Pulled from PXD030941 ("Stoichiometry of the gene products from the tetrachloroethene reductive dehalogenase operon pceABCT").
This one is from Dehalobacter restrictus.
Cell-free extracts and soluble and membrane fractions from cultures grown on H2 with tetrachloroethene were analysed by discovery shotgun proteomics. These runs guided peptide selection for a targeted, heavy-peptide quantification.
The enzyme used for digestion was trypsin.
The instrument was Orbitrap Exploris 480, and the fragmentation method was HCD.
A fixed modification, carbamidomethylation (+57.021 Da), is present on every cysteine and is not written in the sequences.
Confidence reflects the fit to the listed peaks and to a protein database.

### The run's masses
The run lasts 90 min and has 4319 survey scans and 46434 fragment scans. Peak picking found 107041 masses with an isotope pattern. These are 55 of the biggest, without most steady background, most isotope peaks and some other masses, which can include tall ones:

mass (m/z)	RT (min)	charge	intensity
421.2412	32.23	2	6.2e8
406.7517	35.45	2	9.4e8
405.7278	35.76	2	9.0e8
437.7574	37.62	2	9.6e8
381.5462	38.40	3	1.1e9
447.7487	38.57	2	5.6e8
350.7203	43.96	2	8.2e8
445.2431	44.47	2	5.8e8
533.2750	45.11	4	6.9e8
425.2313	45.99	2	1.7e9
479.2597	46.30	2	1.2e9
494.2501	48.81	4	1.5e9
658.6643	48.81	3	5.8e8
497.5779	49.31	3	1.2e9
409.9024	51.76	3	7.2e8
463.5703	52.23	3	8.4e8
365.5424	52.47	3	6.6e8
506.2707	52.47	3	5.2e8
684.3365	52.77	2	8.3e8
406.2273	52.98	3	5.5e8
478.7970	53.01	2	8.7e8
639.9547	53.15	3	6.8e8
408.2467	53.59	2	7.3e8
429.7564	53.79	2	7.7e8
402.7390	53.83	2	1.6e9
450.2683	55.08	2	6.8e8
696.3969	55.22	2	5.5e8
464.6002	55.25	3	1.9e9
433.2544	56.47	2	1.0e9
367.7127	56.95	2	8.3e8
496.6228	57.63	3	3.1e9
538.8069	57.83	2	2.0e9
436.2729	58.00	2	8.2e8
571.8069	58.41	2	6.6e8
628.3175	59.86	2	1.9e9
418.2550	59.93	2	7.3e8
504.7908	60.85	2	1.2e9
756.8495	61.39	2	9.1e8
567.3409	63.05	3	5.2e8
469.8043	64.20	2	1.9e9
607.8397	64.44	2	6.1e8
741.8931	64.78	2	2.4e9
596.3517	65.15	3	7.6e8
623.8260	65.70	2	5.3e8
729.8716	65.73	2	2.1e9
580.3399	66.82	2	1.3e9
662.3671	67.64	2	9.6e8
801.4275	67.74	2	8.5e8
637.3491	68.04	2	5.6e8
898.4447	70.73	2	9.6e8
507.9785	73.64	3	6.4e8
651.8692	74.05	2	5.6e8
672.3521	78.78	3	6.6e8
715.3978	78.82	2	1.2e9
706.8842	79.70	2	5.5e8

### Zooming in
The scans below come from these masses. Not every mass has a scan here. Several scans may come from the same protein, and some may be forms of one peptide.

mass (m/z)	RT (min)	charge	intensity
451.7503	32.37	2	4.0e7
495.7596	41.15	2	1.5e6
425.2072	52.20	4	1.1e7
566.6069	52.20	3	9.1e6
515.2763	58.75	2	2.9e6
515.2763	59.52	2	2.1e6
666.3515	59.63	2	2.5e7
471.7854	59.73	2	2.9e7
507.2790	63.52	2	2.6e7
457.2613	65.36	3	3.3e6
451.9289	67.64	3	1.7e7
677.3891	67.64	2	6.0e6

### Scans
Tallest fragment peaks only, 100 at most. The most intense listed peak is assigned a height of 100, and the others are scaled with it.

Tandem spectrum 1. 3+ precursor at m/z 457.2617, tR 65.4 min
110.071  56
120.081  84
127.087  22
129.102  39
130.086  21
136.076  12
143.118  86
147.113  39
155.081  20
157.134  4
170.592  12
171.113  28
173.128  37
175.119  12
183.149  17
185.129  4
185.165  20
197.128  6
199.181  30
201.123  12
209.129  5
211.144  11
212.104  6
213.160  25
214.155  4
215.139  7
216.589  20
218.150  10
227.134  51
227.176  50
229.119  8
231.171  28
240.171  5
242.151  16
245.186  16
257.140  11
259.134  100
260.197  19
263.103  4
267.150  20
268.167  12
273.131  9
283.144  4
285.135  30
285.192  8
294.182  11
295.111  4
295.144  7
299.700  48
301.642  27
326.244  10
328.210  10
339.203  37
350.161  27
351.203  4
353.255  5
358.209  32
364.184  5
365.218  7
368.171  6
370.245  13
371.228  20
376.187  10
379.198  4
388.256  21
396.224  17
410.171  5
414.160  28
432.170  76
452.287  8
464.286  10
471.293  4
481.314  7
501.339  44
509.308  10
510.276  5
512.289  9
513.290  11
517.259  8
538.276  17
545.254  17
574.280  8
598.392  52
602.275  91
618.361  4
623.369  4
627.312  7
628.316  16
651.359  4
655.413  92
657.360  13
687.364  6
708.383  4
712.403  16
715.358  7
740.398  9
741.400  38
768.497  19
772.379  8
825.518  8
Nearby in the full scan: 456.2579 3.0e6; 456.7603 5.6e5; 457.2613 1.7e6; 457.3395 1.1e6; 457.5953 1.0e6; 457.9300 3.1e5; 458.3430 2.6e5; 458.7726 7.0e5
Annotated peaks: 147.11 is y1 | 260.20 is y2 | 388.26 is y3 | 501.34 is y4 | 598.39 is y5 | 299.70 is y5++ | 655.41 is y6 | 328.21 is y6++ | 768.50 is y7 | 825.52 is y8 | 285.14 is b2 | 432.17 is b3 | 216.59 is b3++ | 545.25 is b4 | 273.13 is b4++ | 602.28 is b5 | 301.64 is b5++ | 715.36 is b6 | 772.38 is b7 | 129.10 is y1-H2O | 130.09 is y1-NH3 | 370.25 is y3-H2O | 371.23 is y3-NH3 | 368.17 is b3-CH4SO | 414.16 is b3-H2O | 538.28 is b5-CH4SO | 651.36 is b6-CH4SO | 708.38 is b7-CH4SO | 257.14 is a2 | 517.26 is a4 | 574.28 is a5 | 687.36 is a6 | 127.09 is GP-CO internal | 143.12 is IG-CO internal | 155.08 is GP internal | 171.11 is IG internal | 183.15 is PL-CO internal | 211.14 is PL internal | 214.16 is LQ-CO internal | 242.15 is LQ internal | 268.17 is LGP internal | 295.11 is FM[+15.9949] internal | 339.20 is PLQ internal | 396.22 is GPLQ internal | 452.29 is PLQL internal | 110.07 is immonium H | 120.08 is immonium F
First choice: HFM[+15.9949]IGLGPLQLK (prob. 0.99)
Protein: DUF342 domain-containing protein (GQ588_11455, A0A857DJT6)

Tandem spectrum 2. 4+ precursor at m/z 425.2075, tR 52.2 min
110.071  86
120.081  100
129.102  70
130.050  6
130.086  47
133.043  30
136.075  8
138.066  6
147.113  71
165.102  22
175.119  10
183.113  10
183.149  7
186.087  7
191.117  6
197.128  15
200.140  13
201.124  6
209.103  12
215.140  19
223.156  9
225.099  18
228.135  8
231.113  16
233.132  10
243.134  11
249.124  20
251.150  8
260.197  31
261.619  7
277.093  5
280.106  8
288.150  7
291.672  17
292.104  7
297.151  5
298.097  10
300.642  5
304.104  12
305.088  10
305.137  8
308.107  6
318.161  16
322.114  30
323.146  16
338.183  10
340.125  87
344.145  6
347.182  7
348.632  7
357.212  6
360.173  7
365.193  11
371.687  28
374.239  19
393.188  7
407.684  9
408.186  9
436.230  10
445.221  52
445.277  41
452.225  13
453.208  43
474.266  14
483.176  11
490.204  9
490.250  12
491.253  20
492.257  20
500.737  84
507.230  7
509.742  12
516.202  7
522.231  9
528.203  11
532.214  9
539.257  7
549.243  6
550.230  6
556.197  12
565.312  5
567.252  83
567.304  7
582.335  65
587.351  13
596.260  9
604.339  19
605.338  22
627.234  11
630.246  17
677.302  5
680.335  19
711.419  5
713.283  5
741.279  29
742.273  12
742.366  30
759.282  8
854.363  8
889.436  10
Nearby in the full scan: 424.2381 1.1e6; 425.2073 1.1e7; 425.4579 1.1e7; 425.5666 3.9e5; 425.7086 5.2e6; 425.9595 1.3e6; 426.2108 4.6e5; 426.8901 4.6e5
Annotated peaks: 147.11 is y1 | 260.20 is y2 | 374.24 is y3 | 445.28 is y4 | 582.34 is y5 | 291.67 is y5++ | 742.37 is y6 | 371.69 is y6++ | 889.44 is y7 | 445.22 is y7++ | 297.15 is y7+++ | 509.74 is y8++ | 340.13 is b3 | 453.21 is b4 | 567.25 is b5 | 680.34 is b6 | 129.10 is y1-H2O | 130.09 is y1-NH3 | 357.21 is y3-NH3 | 565.31 is y5-NH3 | 500.74 is y8-H2O++ | 322.11 is b3-H2O | 549.24 is b5-H2O | 550.23 is b5-NH3 | 539.26 is a5 | 186.09 is AN internal | 200.14 is IN-CO internal | 209.10 is HA internal | 215.14 is IE-CO internal | 223.16 is HI-CO internal | 225.10 is SH internal | 228.14 is IN internal | 243.13 is IE internal | 251.15 is HI internal | 298.10 is CH internal | 308.11 is FC internal | 323.15 is HAN internal | 338.18 is SHI internal | 365.19 is HIN internal | 436.23 is HANI internal | 452.23 is SHIN internal | 483.18 is CHAN internal | 516.20 is FCHA internal | 110.07 is immonium H | 120.08 is immonium F | 133.04 is immonium C(cam)
First choice: DSHINIEFCHANIK (prob. 0.99)
Protein: DUF342 domain-containing protein (GQ588_11455, A0A857DJT6)

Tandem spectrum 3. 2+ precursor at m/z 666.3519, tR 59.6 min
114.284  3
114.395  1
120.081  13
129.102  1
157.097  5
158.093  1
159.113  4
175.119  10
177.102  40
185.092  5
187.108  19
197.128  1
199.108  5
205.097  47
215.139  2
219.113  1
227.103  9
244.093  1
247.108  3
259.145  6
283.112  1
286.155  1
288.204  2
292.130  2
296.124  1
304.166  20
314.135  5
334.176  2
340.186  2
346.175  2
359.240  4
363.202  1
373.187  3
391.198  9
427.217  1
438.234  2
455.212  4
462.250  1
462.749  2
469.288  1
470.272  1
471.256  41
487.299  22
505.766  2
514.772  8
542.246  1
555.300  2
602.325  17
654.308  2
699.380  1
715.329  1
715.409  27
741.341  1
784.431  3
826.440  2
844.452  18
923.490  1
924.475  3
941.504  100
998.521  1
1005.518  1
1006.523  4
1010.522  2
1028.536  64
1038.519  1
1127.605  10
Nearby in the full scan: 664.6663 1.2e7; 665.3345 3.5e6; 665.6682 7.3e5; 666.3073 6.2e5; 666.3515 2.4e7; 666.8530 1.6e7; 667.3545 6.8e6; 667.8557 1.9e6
Annotated peaks: 175.12 is y1 | 288.20 is y2 | 359.24 is y3 | 487.30 is y4 | 602.33 is y5 | 715.41 is y6 | 844.45 is y7 | 941.50 is y8 | 471.26 is y8++ | 1028.54 is y9 | 514.77 is y9++ | 1127.61 is y10 | 205.10 is b2 | 304.17 is b3 | 391.20 is b4 | 158.09 is y1-NH3 | 469.29 is y4-H2O | 470.27 is y4-NH3 | 826.44 is y7-H2O | 923.49 is y8-H2O | 924.48 is y8-NH3 | 462.25 is y8-H2O++ | 1010.52 is y9-H2O | 505.77 is y9-H2O++ | 555.30 is y10-H2O++ | 286.16 is b3-H2O | 373.19 is b4-H2O | 177.10 is a2 | 363.20 is a4 | 157.10 is SP-CO internal | 159.11 is VS-CO internal | 185.09 is SP internal | 187.11 is VS internal | 199.11 is PE-CO internal | 227.10 is PE internal | 244.09 is DQ internal | 296.12 is SPE-H2O internal | 314.14 is SPE internal | 334.18 is FVS internal | 340.19 is PEL internal | 427.22 is SPEL internal | 455.21 is PELD internal | 654.31 is PELDQA internal | 120.08 is immonium F
First choice: GFVSPELDQAIR (prob. 0.99)
Protein: DUF342 domain-containing protein (GQ588_11455, A0A857DJT6)

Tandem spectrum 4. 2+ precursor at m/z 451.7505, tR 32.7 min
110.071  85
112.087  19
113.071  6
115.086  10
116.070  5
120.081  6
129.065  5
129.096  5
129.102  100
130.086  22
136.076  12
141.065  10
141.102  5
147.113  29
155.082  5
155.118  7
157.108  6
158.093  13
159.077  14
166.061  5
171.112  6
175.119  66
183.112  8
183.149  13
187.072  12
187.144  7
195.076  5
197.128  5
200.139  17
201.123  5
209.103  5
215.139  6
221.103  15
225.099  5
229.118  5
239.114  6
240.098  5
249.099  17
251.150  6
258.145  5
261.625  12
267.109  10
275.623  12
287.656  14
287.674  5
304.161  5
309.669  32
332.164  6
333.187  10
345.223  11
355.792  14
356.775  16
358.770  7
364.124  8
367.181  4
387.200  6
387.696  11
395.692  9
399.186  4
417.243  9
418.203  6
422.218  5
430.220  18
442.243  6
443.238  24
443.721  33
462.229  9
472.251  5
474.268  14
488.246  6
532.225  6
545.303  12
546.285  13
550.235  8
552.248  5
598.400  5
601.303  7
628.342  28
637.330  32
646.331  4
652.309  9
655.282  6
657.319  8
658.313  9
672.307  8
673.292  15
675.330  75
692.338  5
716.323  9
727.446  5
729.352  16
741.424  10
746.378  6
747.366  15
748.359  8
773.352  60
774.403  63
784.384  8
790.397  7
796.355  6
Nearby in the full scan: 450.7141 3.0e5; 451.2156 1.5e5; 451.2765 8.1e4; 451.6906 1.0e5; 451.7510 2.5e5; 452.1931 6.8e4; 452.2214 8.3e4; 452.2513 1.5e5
Annotated peaks: 175.12 is y1 | 304.16 is y2 | 417.24 is y3 | 546.29 is y4 | 675.33 is y5 | 774.40 is y6 | 387.70 is y6++ | 157.11 is y1-H2O | 158.09 is y1-NH3 | 657.32 is y5-H2O | 658.31 is y5-NH3 | 443.24 is precursor-NH3++ | 112.09 is immonium R-NH3
First choice: KVEELER (prob. 0.99)
Protein: DUF342 domain-containing protein (GQ588_11455, A0A857DJT6)

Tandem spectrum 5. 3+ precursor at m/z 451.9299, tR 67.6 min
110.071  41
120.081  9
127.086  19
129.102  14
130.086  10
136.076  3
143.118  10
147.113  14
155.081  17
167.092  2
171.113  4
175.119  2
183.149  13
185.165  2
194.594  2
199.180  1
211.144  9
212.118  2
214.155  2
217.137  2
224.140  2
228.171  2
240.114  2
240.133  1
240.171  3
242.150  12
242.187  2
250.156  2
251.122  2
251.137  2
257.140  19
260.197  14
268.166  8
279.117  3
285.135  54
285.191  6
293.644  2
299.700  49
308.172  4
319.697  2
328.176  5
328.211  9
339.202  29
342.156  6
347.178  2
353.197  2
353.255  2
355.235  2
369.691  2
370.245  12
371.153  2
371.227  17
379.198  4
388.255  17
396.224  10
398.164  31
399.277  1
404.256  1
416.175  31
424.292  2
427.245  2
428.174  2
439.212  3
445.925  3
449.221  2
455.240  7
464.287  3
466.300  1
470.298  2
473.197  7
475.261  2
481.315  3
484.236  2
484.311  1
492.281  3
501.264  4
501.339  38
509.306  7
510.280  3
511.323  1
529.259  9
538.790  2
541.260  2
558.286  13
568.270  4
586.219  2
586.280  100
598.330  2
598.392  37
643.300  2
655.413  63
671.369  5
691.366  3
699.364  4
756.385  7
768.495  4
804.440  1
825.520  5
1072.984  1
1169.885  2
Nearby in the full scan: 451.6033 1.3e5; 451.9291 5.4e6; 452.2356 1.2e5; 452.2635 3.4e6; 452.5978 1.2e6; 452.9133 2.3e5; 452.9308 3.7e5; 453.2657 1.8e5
Against scan 1, the neutral mass is about 16.00 Da lighter. Shared peaks include scan 1's y3, y4, y5, y5++, y6, y6++, y7 and y8. Shifted by that mass, divided by the ion's charge: scan 1's b3 to 416.18, b4 to 529.26, b5 to 586.28, b5++ to 293.64, b6 to 699.36.
Annotated peaks: 147.11 is y1 | 260.20 is y2 | 388.26 is y3 | 501.34 is y4 | 598.39 is y5 | 299.70 is y5++ | 655.41 is y6 | 328.21 is y6++ | 768.50 is y7 | 825.52 is y8 | 285.14 is b2 | 416.18 is b3 | 529.26 is b4 | 586.28 is b5 | 293.64 is b5++ | 699.36 is b6 | 756.39 is b7 | 129.10 is y1-H2O | 130.09 is y1-NH3 | 242.19 is y2-H2O | 370.25 is y3-H2O | 371.23 is y3-NH3 | 484.31 is y4-NH3 | 319.70 is y6-NH3++ | 398.16 is b3-H2O | 568.27 is b5-H2O | 369.69 is b7-H2O++ | 538.79 is b10-H2O++ | 257.14 is a2 | 501.26 is a4 | 558.29 is a5 | 671.37 is a6 | 445.93 is precursor-H2O+++ | 127.09 is GP-CO internal | 143.12 is IG-CO internal | 155.08 is GP internal | 171.11 is IG internal | 183.15 is PL-CO internal | 211.14 is PL internal | 214.16 is LQ-CO internal | 242.15 is LQ internal | 251.12 is FM-CO internal | 268.17 is LGP internal | 279.12 is FM internal | 339.20 is PLQ internal | 355.24 is LQL internal | 396.22 is GPLQ internal | 449.22 is FMIG internal | 110.07 is immonium H | 120.08 is immonium F
First choice: HFMIGLGPLQLK (prob. 0.99)
Protein: DUF342 domain-containing protein (GQ588_11455, A0A857DJT6)

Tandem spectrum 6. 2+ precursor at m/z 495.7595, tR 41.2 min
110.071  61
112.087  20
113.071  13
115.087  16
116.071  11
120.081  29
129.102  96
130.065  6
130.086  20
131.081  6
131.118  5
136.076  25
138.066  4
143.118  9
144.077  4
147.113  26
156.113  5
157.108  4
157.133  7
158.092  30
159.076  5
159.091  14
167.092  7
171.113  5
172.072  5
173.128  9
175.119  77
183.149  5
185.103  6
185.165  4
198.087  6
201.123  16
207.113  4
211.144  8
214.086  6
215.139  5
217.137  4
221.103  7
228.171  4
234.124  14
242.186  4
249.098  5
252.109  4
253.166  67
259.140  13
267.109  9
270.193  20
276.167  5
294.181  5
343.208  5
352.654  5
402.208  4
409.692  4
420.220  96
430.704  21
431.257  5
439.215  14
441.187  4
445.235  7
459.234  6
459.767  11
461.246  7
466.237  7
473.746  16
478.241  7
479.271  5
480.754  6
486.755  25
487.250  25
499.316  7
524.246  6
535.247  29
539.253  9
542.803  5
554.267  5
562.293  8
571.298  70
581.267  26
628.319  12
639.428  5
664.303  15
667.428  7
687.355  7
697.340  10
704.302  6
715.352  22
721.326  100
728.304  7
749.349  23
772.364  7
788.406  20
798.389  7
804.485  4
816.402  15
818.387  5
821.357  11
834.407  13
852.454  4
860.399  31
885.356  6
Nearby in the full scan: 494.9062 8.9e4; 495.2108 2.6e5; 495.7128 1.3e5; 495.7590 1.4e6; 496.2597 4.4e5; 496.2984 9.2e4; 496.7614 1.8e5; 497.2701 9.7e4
Annotated peaks: 175.12 is y1 | 276.17 is y2 | 420.22 is y4 | 535.25 is y5 | 721.33 is y6 | 439.22 is y7++ | 270.19 is b2 | 571.30 is b4 | 628.32 is b5 | 715.35 is b6 | 816.40 is b7 | 157.11 is y1-H2O | 158.09 is y1-NH3 | 259.14 is y2-NH3 | 402.21 is y4-H2O | 704.30 is y6-NH3 | 352.65 is y6-NH3++ | 860.40 is y7-NH3 | 430.70 is y7-NH3++ | 253.17 is b2-NH3 | 554.27 is b4-NH3 | 697.34 is b6-H2O | 798.39 is b7-H2O | 687.36 is a6 | 788.41 is a7 | 486.76 is precursor-H2O++ | 487.25 is precursor-NH3++ | 112.09 is immonium R-NH3 | 159.09 is immonium W
First choice: LRWDGSTR (prob. 0.99)
Protein: DUF342 domain-containing protein (GQ588_11455, A0A857DJT6)

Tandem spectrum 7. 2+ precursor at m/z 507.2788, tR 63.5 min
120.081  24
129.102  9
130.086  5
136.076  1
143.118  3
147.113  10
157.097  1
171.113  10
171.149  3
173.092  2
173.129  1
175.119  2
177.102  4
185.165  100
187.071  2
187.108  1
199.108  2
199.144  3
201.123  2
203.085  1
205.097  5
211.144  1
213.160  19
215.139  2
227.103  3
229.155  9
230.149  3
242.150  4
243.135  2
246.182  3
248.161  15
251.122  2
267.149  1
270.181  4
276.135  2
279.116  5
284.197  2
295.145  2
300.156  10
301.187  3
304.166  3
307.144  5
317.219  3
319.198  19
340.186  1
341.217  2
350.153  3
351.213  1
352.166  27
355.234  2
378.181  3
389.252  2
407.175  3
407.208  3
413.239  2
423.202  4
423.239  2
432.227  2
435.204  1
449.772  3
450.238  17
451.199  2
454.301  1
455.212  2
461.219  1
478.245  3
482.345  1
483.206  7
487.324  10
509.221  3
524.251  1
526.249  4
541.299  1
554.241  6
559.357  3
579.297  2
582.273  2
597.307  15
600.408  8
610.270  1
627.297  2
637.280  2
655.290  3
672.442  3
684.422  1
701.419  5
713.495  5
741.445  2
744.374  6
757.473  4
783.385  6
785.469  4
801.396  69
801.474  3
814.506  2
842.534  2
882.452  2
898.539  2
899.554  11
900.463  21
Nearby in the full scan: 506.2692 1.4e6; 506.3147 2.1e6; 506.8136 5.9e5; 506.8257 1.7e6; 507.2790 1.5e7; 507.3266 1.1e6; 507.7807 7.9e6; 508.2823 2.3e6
Annotated peaks: 147.11 is y1 | 248.16 is y2 | 319.20 is y3 | 450.24 is y4 | 597.31 is y5 | 744.37 is y6 | 801.40 is y7 | 900.46 is y8 | 213.16 is b2 | 270.18 is b3 | 129.10 is y1-H2O | 130.09 is y1-NH3 | 230.15 is y2-H2O | 301.19 is y3-H2O | 432.23 is y4-H2O | 579.30 is y5-H2O | 783.39 is y7-H2O | 882.45 is y8-H2O | 185.17 is a2 | 157.10 is VG internal | 173.09 is AT internal | 177.10 is GF-CO internal | 203.09 is MA internal | 205.10 is GF internal | 251.12 is FM-CO internal | 267.15 is FF-CO internal | 279.12 is FM internal | 295.15 is FF internal | 304.17 is VGF internal | 350.15 is FMA internal | 352.17 is GFF internal | 451.20 is FMAT internal | 483.21 is GFFM internal | 120.08 is immonium F
First choice: IVGFFMATK (prob. 0.99)
Protein: DUF342 domain-containing protein (GQ588_11455, A0A857DJT6)

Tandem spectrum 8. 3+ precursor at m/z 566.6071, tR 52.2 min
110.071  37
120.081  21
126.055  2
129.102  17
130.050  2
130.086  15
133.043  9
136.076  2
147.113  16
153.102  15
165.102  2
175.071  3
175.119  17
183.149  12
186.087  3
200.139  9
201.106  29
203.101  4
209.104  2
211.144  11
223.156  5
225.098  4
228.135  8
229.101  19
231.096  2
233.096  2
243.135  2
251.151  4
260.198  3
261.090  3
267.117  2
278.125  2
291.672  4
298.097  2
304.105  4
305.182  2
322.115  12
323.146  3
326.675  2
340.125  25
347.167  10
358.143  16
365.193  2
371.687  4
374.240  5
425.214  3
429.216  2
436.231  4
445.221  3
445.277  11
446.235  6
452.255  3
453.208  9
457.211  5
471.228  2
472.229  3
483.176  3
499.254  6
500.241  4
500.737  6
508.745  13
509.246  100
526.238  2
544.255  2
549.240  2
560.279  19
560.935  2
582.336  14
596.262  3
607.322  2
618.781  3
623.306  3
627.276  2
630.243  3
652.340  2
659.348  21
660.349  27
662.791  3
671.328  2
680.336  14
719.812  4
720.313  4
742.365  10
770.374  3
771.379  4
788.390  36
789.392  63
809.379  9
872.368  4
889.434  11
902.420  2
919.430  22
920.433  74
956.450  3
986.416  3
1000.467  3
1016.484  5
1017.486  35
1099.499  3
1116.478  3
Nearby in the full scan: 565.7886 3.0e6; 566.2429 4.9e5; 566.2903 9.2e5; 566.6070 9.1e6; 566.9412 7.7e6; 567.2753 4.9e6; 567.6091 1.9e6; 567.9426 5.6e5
The same neutral mass as scan 2, in a different charge state and at about the same time. The peaks in common include scan 2's y3, y4, y5, y5++, y6, y6++, y7 and y7++.
Annotated peaks: 147.11 is y1 | 260.20 is y2 | 374.24 is y3 | 445.28 is y4 | 582.34 is y5 | 291.67 is y5++ | 742.37 is y6 | 371.69 is y6++ | 889.43 is y7 | 445.22 is y7++ | 623.31 is y10++ | 499.25 is y12+++ | 340.13 is b3 | 453.21 is b4 | 680.34 is b6 | 809.38 is b7 | 956.45 is b8 | 1116.48 is b9 | 627.28 is b10++ | 662.79 is b11++ | 719.81 is b12++ | 129.10 is y1-H2O | 130.09 is y1-NH3 | 1000.47 is y8-H2O | 500.74 is y8-H2O++ | 671.33 is y11-NH3++ | 322.12 is b3-H2O | 549.24 is b5-H2O | 175.07 is a2 | 425.21 is a4 | 652.34 is a6 | 560.94 is precursor-NH3+++ | 323.15 is HAN internal | 365.19 is HIN internal | 436.23 is HANI internal | 483.18 is CHAN internal | 110.07 is immonium H | 120.08 is immonium F | 133.04 is immonium C(cam) | 720.31 is b12++ iso1
First choice: DSHINIEFCHANIK (prob. 0.99)
Protein: DUF342 domain-containing protein (GQ588_11455, A0A857DJT6)
Likely also present: IPMEVNVGDR, 2+, precursor 565.29. Ions: 175.12 is y1 | 211.14 is b2 | 347.17 is y3 | 446.24 is y4 | 471.23 is b4 | 560.28 is y5 | 659.35 is y6 | 788.39 is y7 | 919.43 is y8 | 1016.48 is y9

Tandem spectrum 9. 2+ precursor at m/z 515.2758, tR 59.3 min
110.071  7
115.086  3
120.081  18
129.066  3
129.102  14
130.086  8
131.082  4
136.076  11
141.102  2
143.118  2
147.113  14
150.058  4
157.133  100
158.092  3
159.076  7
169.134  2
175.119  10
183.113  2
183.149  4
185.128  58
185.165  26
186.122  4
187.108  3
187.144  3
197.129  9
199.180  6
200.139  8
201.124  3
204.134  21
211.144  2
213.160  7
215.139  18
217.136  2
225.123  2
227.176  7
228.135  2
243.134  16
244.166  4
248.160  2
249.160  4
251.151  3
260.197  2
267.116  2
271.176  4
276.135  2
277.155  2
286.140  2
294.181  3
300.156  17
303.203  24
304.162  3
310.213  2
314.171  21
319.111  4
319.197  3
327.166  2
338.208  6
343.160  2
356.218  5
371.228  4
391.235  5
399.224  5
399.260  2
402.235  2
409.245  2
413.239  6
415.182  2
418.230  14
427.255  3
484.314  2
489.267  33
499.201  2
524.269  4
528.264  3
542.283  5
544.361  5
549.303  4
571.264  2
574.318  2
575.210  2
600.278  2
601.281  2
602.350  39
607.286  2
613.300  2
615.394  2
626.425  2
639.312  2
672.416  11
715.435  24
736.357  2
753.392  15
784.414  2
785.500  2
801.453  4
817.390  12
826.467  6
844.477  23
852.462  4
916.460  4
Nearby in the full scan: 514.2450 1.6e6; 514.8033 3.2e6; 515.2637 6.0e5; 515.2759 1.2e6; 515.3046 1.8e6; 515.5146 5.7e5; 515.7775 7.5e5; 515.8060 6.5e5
Against scan 7, the neutral mass is about 15.99 Da heavier. Recurring here: scan 7's b2, y1, y2 and y3. Moved by the same mass: scan 7's y5 to 613.30, y7 to 817.39, y8 to 916.46.
Annotated peaks: 147.11 is y1 | 248.16 is y2 | 319.20 is y3 | 613.30 is y5 | 817.39 is y7 | 916.46 is y8 | 213.16 is b2 | 129.10 is y1-H2O | 130.09 is y1-NH3 | 402.24 is y4-CH4SO | 549.30 is y5-CH4SO | 753.39 is y7-CH4SO | 852.46 is y8-CH4SO | 185.17 is a2 | 120.08 is immonium F
First choice: IVGFFM[+15.9949]ATK (prob. 0.90)
Protein: DUF342 domain-containing protein (GQ588_11455, A0A857DJT6)
Likely also present: ALEIIADVGK, 2+, precursor 514.80. Ions: 185.13 is b2 | 204.13 is y2 | 303.20 is y3 | 314.17 is b3 | 418.23 is y4 | 427.26 is b4 | 489.27 is y5 | 602.35 is y6 | 715.44 is y7 | 844.48 is y8

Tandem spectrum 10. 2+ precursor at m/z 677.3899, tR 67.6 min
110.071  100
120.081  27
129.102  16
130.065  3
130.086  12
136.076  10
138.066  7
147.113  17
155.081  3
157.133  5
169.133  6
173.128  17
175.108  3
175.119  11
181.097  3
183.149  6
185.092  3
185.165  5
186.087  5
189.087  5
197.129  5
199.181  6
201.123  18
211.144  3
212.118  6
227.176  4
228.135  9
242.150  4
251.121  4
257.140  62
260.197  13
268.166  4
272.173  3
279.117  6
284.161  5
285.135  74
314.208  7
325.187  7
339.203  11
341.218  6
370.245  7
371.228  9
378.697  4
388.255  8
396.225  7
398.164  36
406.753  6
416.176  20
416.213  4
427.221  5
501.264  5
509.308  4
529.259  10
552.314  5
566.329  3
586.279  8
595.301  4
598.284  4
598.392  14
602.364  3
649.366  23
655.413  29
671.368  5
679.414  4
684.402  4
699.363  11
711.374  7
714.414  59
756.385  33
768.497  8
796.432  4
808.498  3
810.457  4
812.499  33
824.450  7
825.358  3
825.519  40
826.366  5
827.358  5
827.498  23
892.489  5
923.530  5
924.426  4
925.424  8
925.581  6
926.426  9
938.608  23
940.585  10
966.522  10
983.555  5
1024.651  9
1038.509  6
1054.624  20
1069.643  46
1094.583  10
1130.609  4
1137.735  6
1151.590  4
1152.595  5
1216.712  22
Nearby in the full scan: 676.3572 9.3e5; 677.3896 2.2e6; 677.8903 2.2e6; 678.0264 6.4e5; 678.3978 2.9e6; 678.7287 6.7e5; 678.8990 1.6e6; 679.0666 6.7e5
Same neutral mass as scan 5, in a different charge state and at about the same time. Shared peaks include scan 5's b7, y1, y2, y3, y5, y6, y7 and y8.
Annotated peaks: 147.11 is y1 | 260.20 is y2 | 388.26 is y3 | 598.39 is y5 | 655.41 is y6 | 768.50 is y7 | 825.52 is y8 | 938.61 is y9 | 1069.64 is y10 | 1216.71 is y11 | 285.14 is b2 | 416.18 is b3 | 529.26 is b4 | 586.28 is b5 | 699.36 is b6 | 756.39 is b7 | 378.70 is b7++ | 427.22 is b8++ | 966.52 is b9 | 1094.58 is b10 | 129.10 is y1-H2O | 130.09 is y1-NH3 | 370.25 is y3-H2O | 371.23 is y3-NH3 | 808.50 is y8-NH3 | 398.16 is b3-H2O | 257.14 is a2 | 501.26 is a4 | 671.37 is a6 | 155.08 is GP internal | 183.15 is PL-CO internal | 211.14 is PL internal | 228.14 is GLG internal | 242.15 is LQ internal | 251.12 is FM-CO internal | 268.17 is LGP internal | 279.12 is FM internal | 325.19 is GLGP internal | 339.20 is PLQ internal | 341.22 is IGLG internal | 396.23 is GPLQ internal | 110.07 is immonium H | 120.08 is immonium F
First choice: HFMIGLGPLQLK (prob. 0.99)
Protein: DUF342 domain-containing protein (GQ588_11455, A0A857DJT6)
Likely also present: TVLLVDDAAFMR, 2+, precursor 675.86. Ions: 175.12 is y1 | 201.12 is b2 | 314.21 is b3 | 595.30 is y5 | 825.36 is y7 | 924.43 is y8

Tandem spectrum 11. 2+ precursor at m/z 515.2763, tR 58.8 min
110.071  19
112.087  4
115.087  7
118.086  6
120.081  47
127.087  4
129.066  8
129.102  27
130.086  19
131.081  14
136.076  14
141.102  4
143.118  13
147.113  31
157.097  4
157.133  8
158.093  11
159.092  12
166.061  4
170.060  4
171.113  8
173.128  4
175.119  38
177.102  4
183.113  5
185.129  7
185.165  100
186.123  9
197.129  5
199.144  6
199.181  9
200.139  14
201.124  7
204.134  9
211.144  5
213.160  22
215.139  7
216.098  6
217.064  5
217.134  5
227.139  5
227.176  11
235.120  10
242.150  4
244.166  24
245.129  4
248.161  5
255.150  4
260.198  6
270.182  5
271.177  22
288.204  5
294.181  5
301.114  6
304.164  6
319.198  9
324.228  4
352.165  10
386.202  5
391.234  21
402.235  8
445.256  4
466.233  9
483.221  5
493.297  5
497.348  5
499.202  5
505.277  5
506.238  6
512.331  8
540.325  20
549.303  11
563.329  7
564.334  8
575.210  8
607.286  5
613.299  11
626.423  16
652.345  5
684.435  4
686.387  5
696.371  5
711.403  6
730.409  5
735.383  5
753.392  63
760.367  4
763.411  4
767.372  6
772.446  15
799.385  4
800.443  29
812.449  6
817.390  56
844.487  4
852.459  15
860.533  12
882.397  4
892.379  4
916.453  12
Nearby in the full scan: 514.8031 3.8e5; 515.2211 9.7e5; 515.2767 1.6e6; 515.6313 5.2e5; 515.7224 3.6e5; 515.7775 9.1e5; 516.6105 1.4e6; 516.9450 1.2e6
The same precursor as scan 9. Recurring here: scan 9's b2, y1, y2, y3, y5, y7 and y8.
Annotated peaks: 147.11 is y1 | 248.16 is y2 | 319.20 is y3 | 466.23 is y4 | 613.30 is y5 | 760.37 is y6 | 817.39 is y7 | 916.45 is y8 | 213.16 is b2 | 270.18 is b3 | 129.10 is y1-H2O | 130.09 is y1-NH3 | 402.24 is y4-CH4SO | 549.30 is y5-CH4SO | 696.37 is y6-CH4SO | 753.39 is y7-CH4SO | 799.39 is y7-H2O | 852.46 is y8-CH4SO | 185.17 is a2 | 304.16 is VGF internal | 352.17 is GFF internal | 499.20 is GFFM[+15.9949] internal | 120.08 is immonium F
First choice: IVGFFM[+15.9949]ATK (prob. 0.99)
Protein: DUF342 domain-containing protein (GQ588_11455, A0A857DJT6)

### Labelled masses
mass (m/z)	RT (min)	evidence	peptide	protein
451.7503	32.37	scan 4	KVEELER	DUF342 domain-containing protein (A0A857DJT6)
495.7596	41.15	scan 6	LRWDGSTR	DUF342 domain-containing protein (A0A857DJT6)
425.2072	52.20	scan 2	DSHINIEFCHANIK	DUF342 domain-containing protein (A0A857DJT6)
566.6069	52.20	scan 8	DSHINIEFCHANIK	DUF342 domain-containing protein (A0A857DJT6)
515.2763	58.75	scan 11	IVGFFM[+15.9949]ATK	DUF342 domain-containing protein (A0A857DJT6)
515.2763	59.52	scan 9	IVGFFM[+15.9949]ATK	DUF342 domain-containing protein (A0A857DJT6)
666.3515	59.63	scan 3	GFVSPELDQAIR	DUF342 domain-containing protein (A0A857DJT6)
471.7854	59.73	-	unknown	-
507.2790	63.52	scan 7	IVGFFMATK	DUF342 domain-containing protein (A0A857DJT6)
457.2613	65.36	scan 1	HFM[+15.9949]IGLGPLQLK	DUF342 domain-containing protein (A0A857DJT6)
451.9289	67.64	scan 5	HFMIGLGPLQLK	DUF342 domain-containing protein (A0A857DJT6)
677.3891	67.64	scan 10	HFMIGLGPLQLK	DUF342 domain-containing protein (A0A857DJT6)

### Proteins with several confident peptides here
- Scans 1, 2, 3, 4, 5, 6, 7, 8, 9, 10 and 11: 6 peptides of DUF342 domain-containing protein (GQ588_11455, A0A857DJT6). These scans cover residues 459-465, 473-484, 488-499, 510-518, 598-611 and 642-649 of its 649 residues.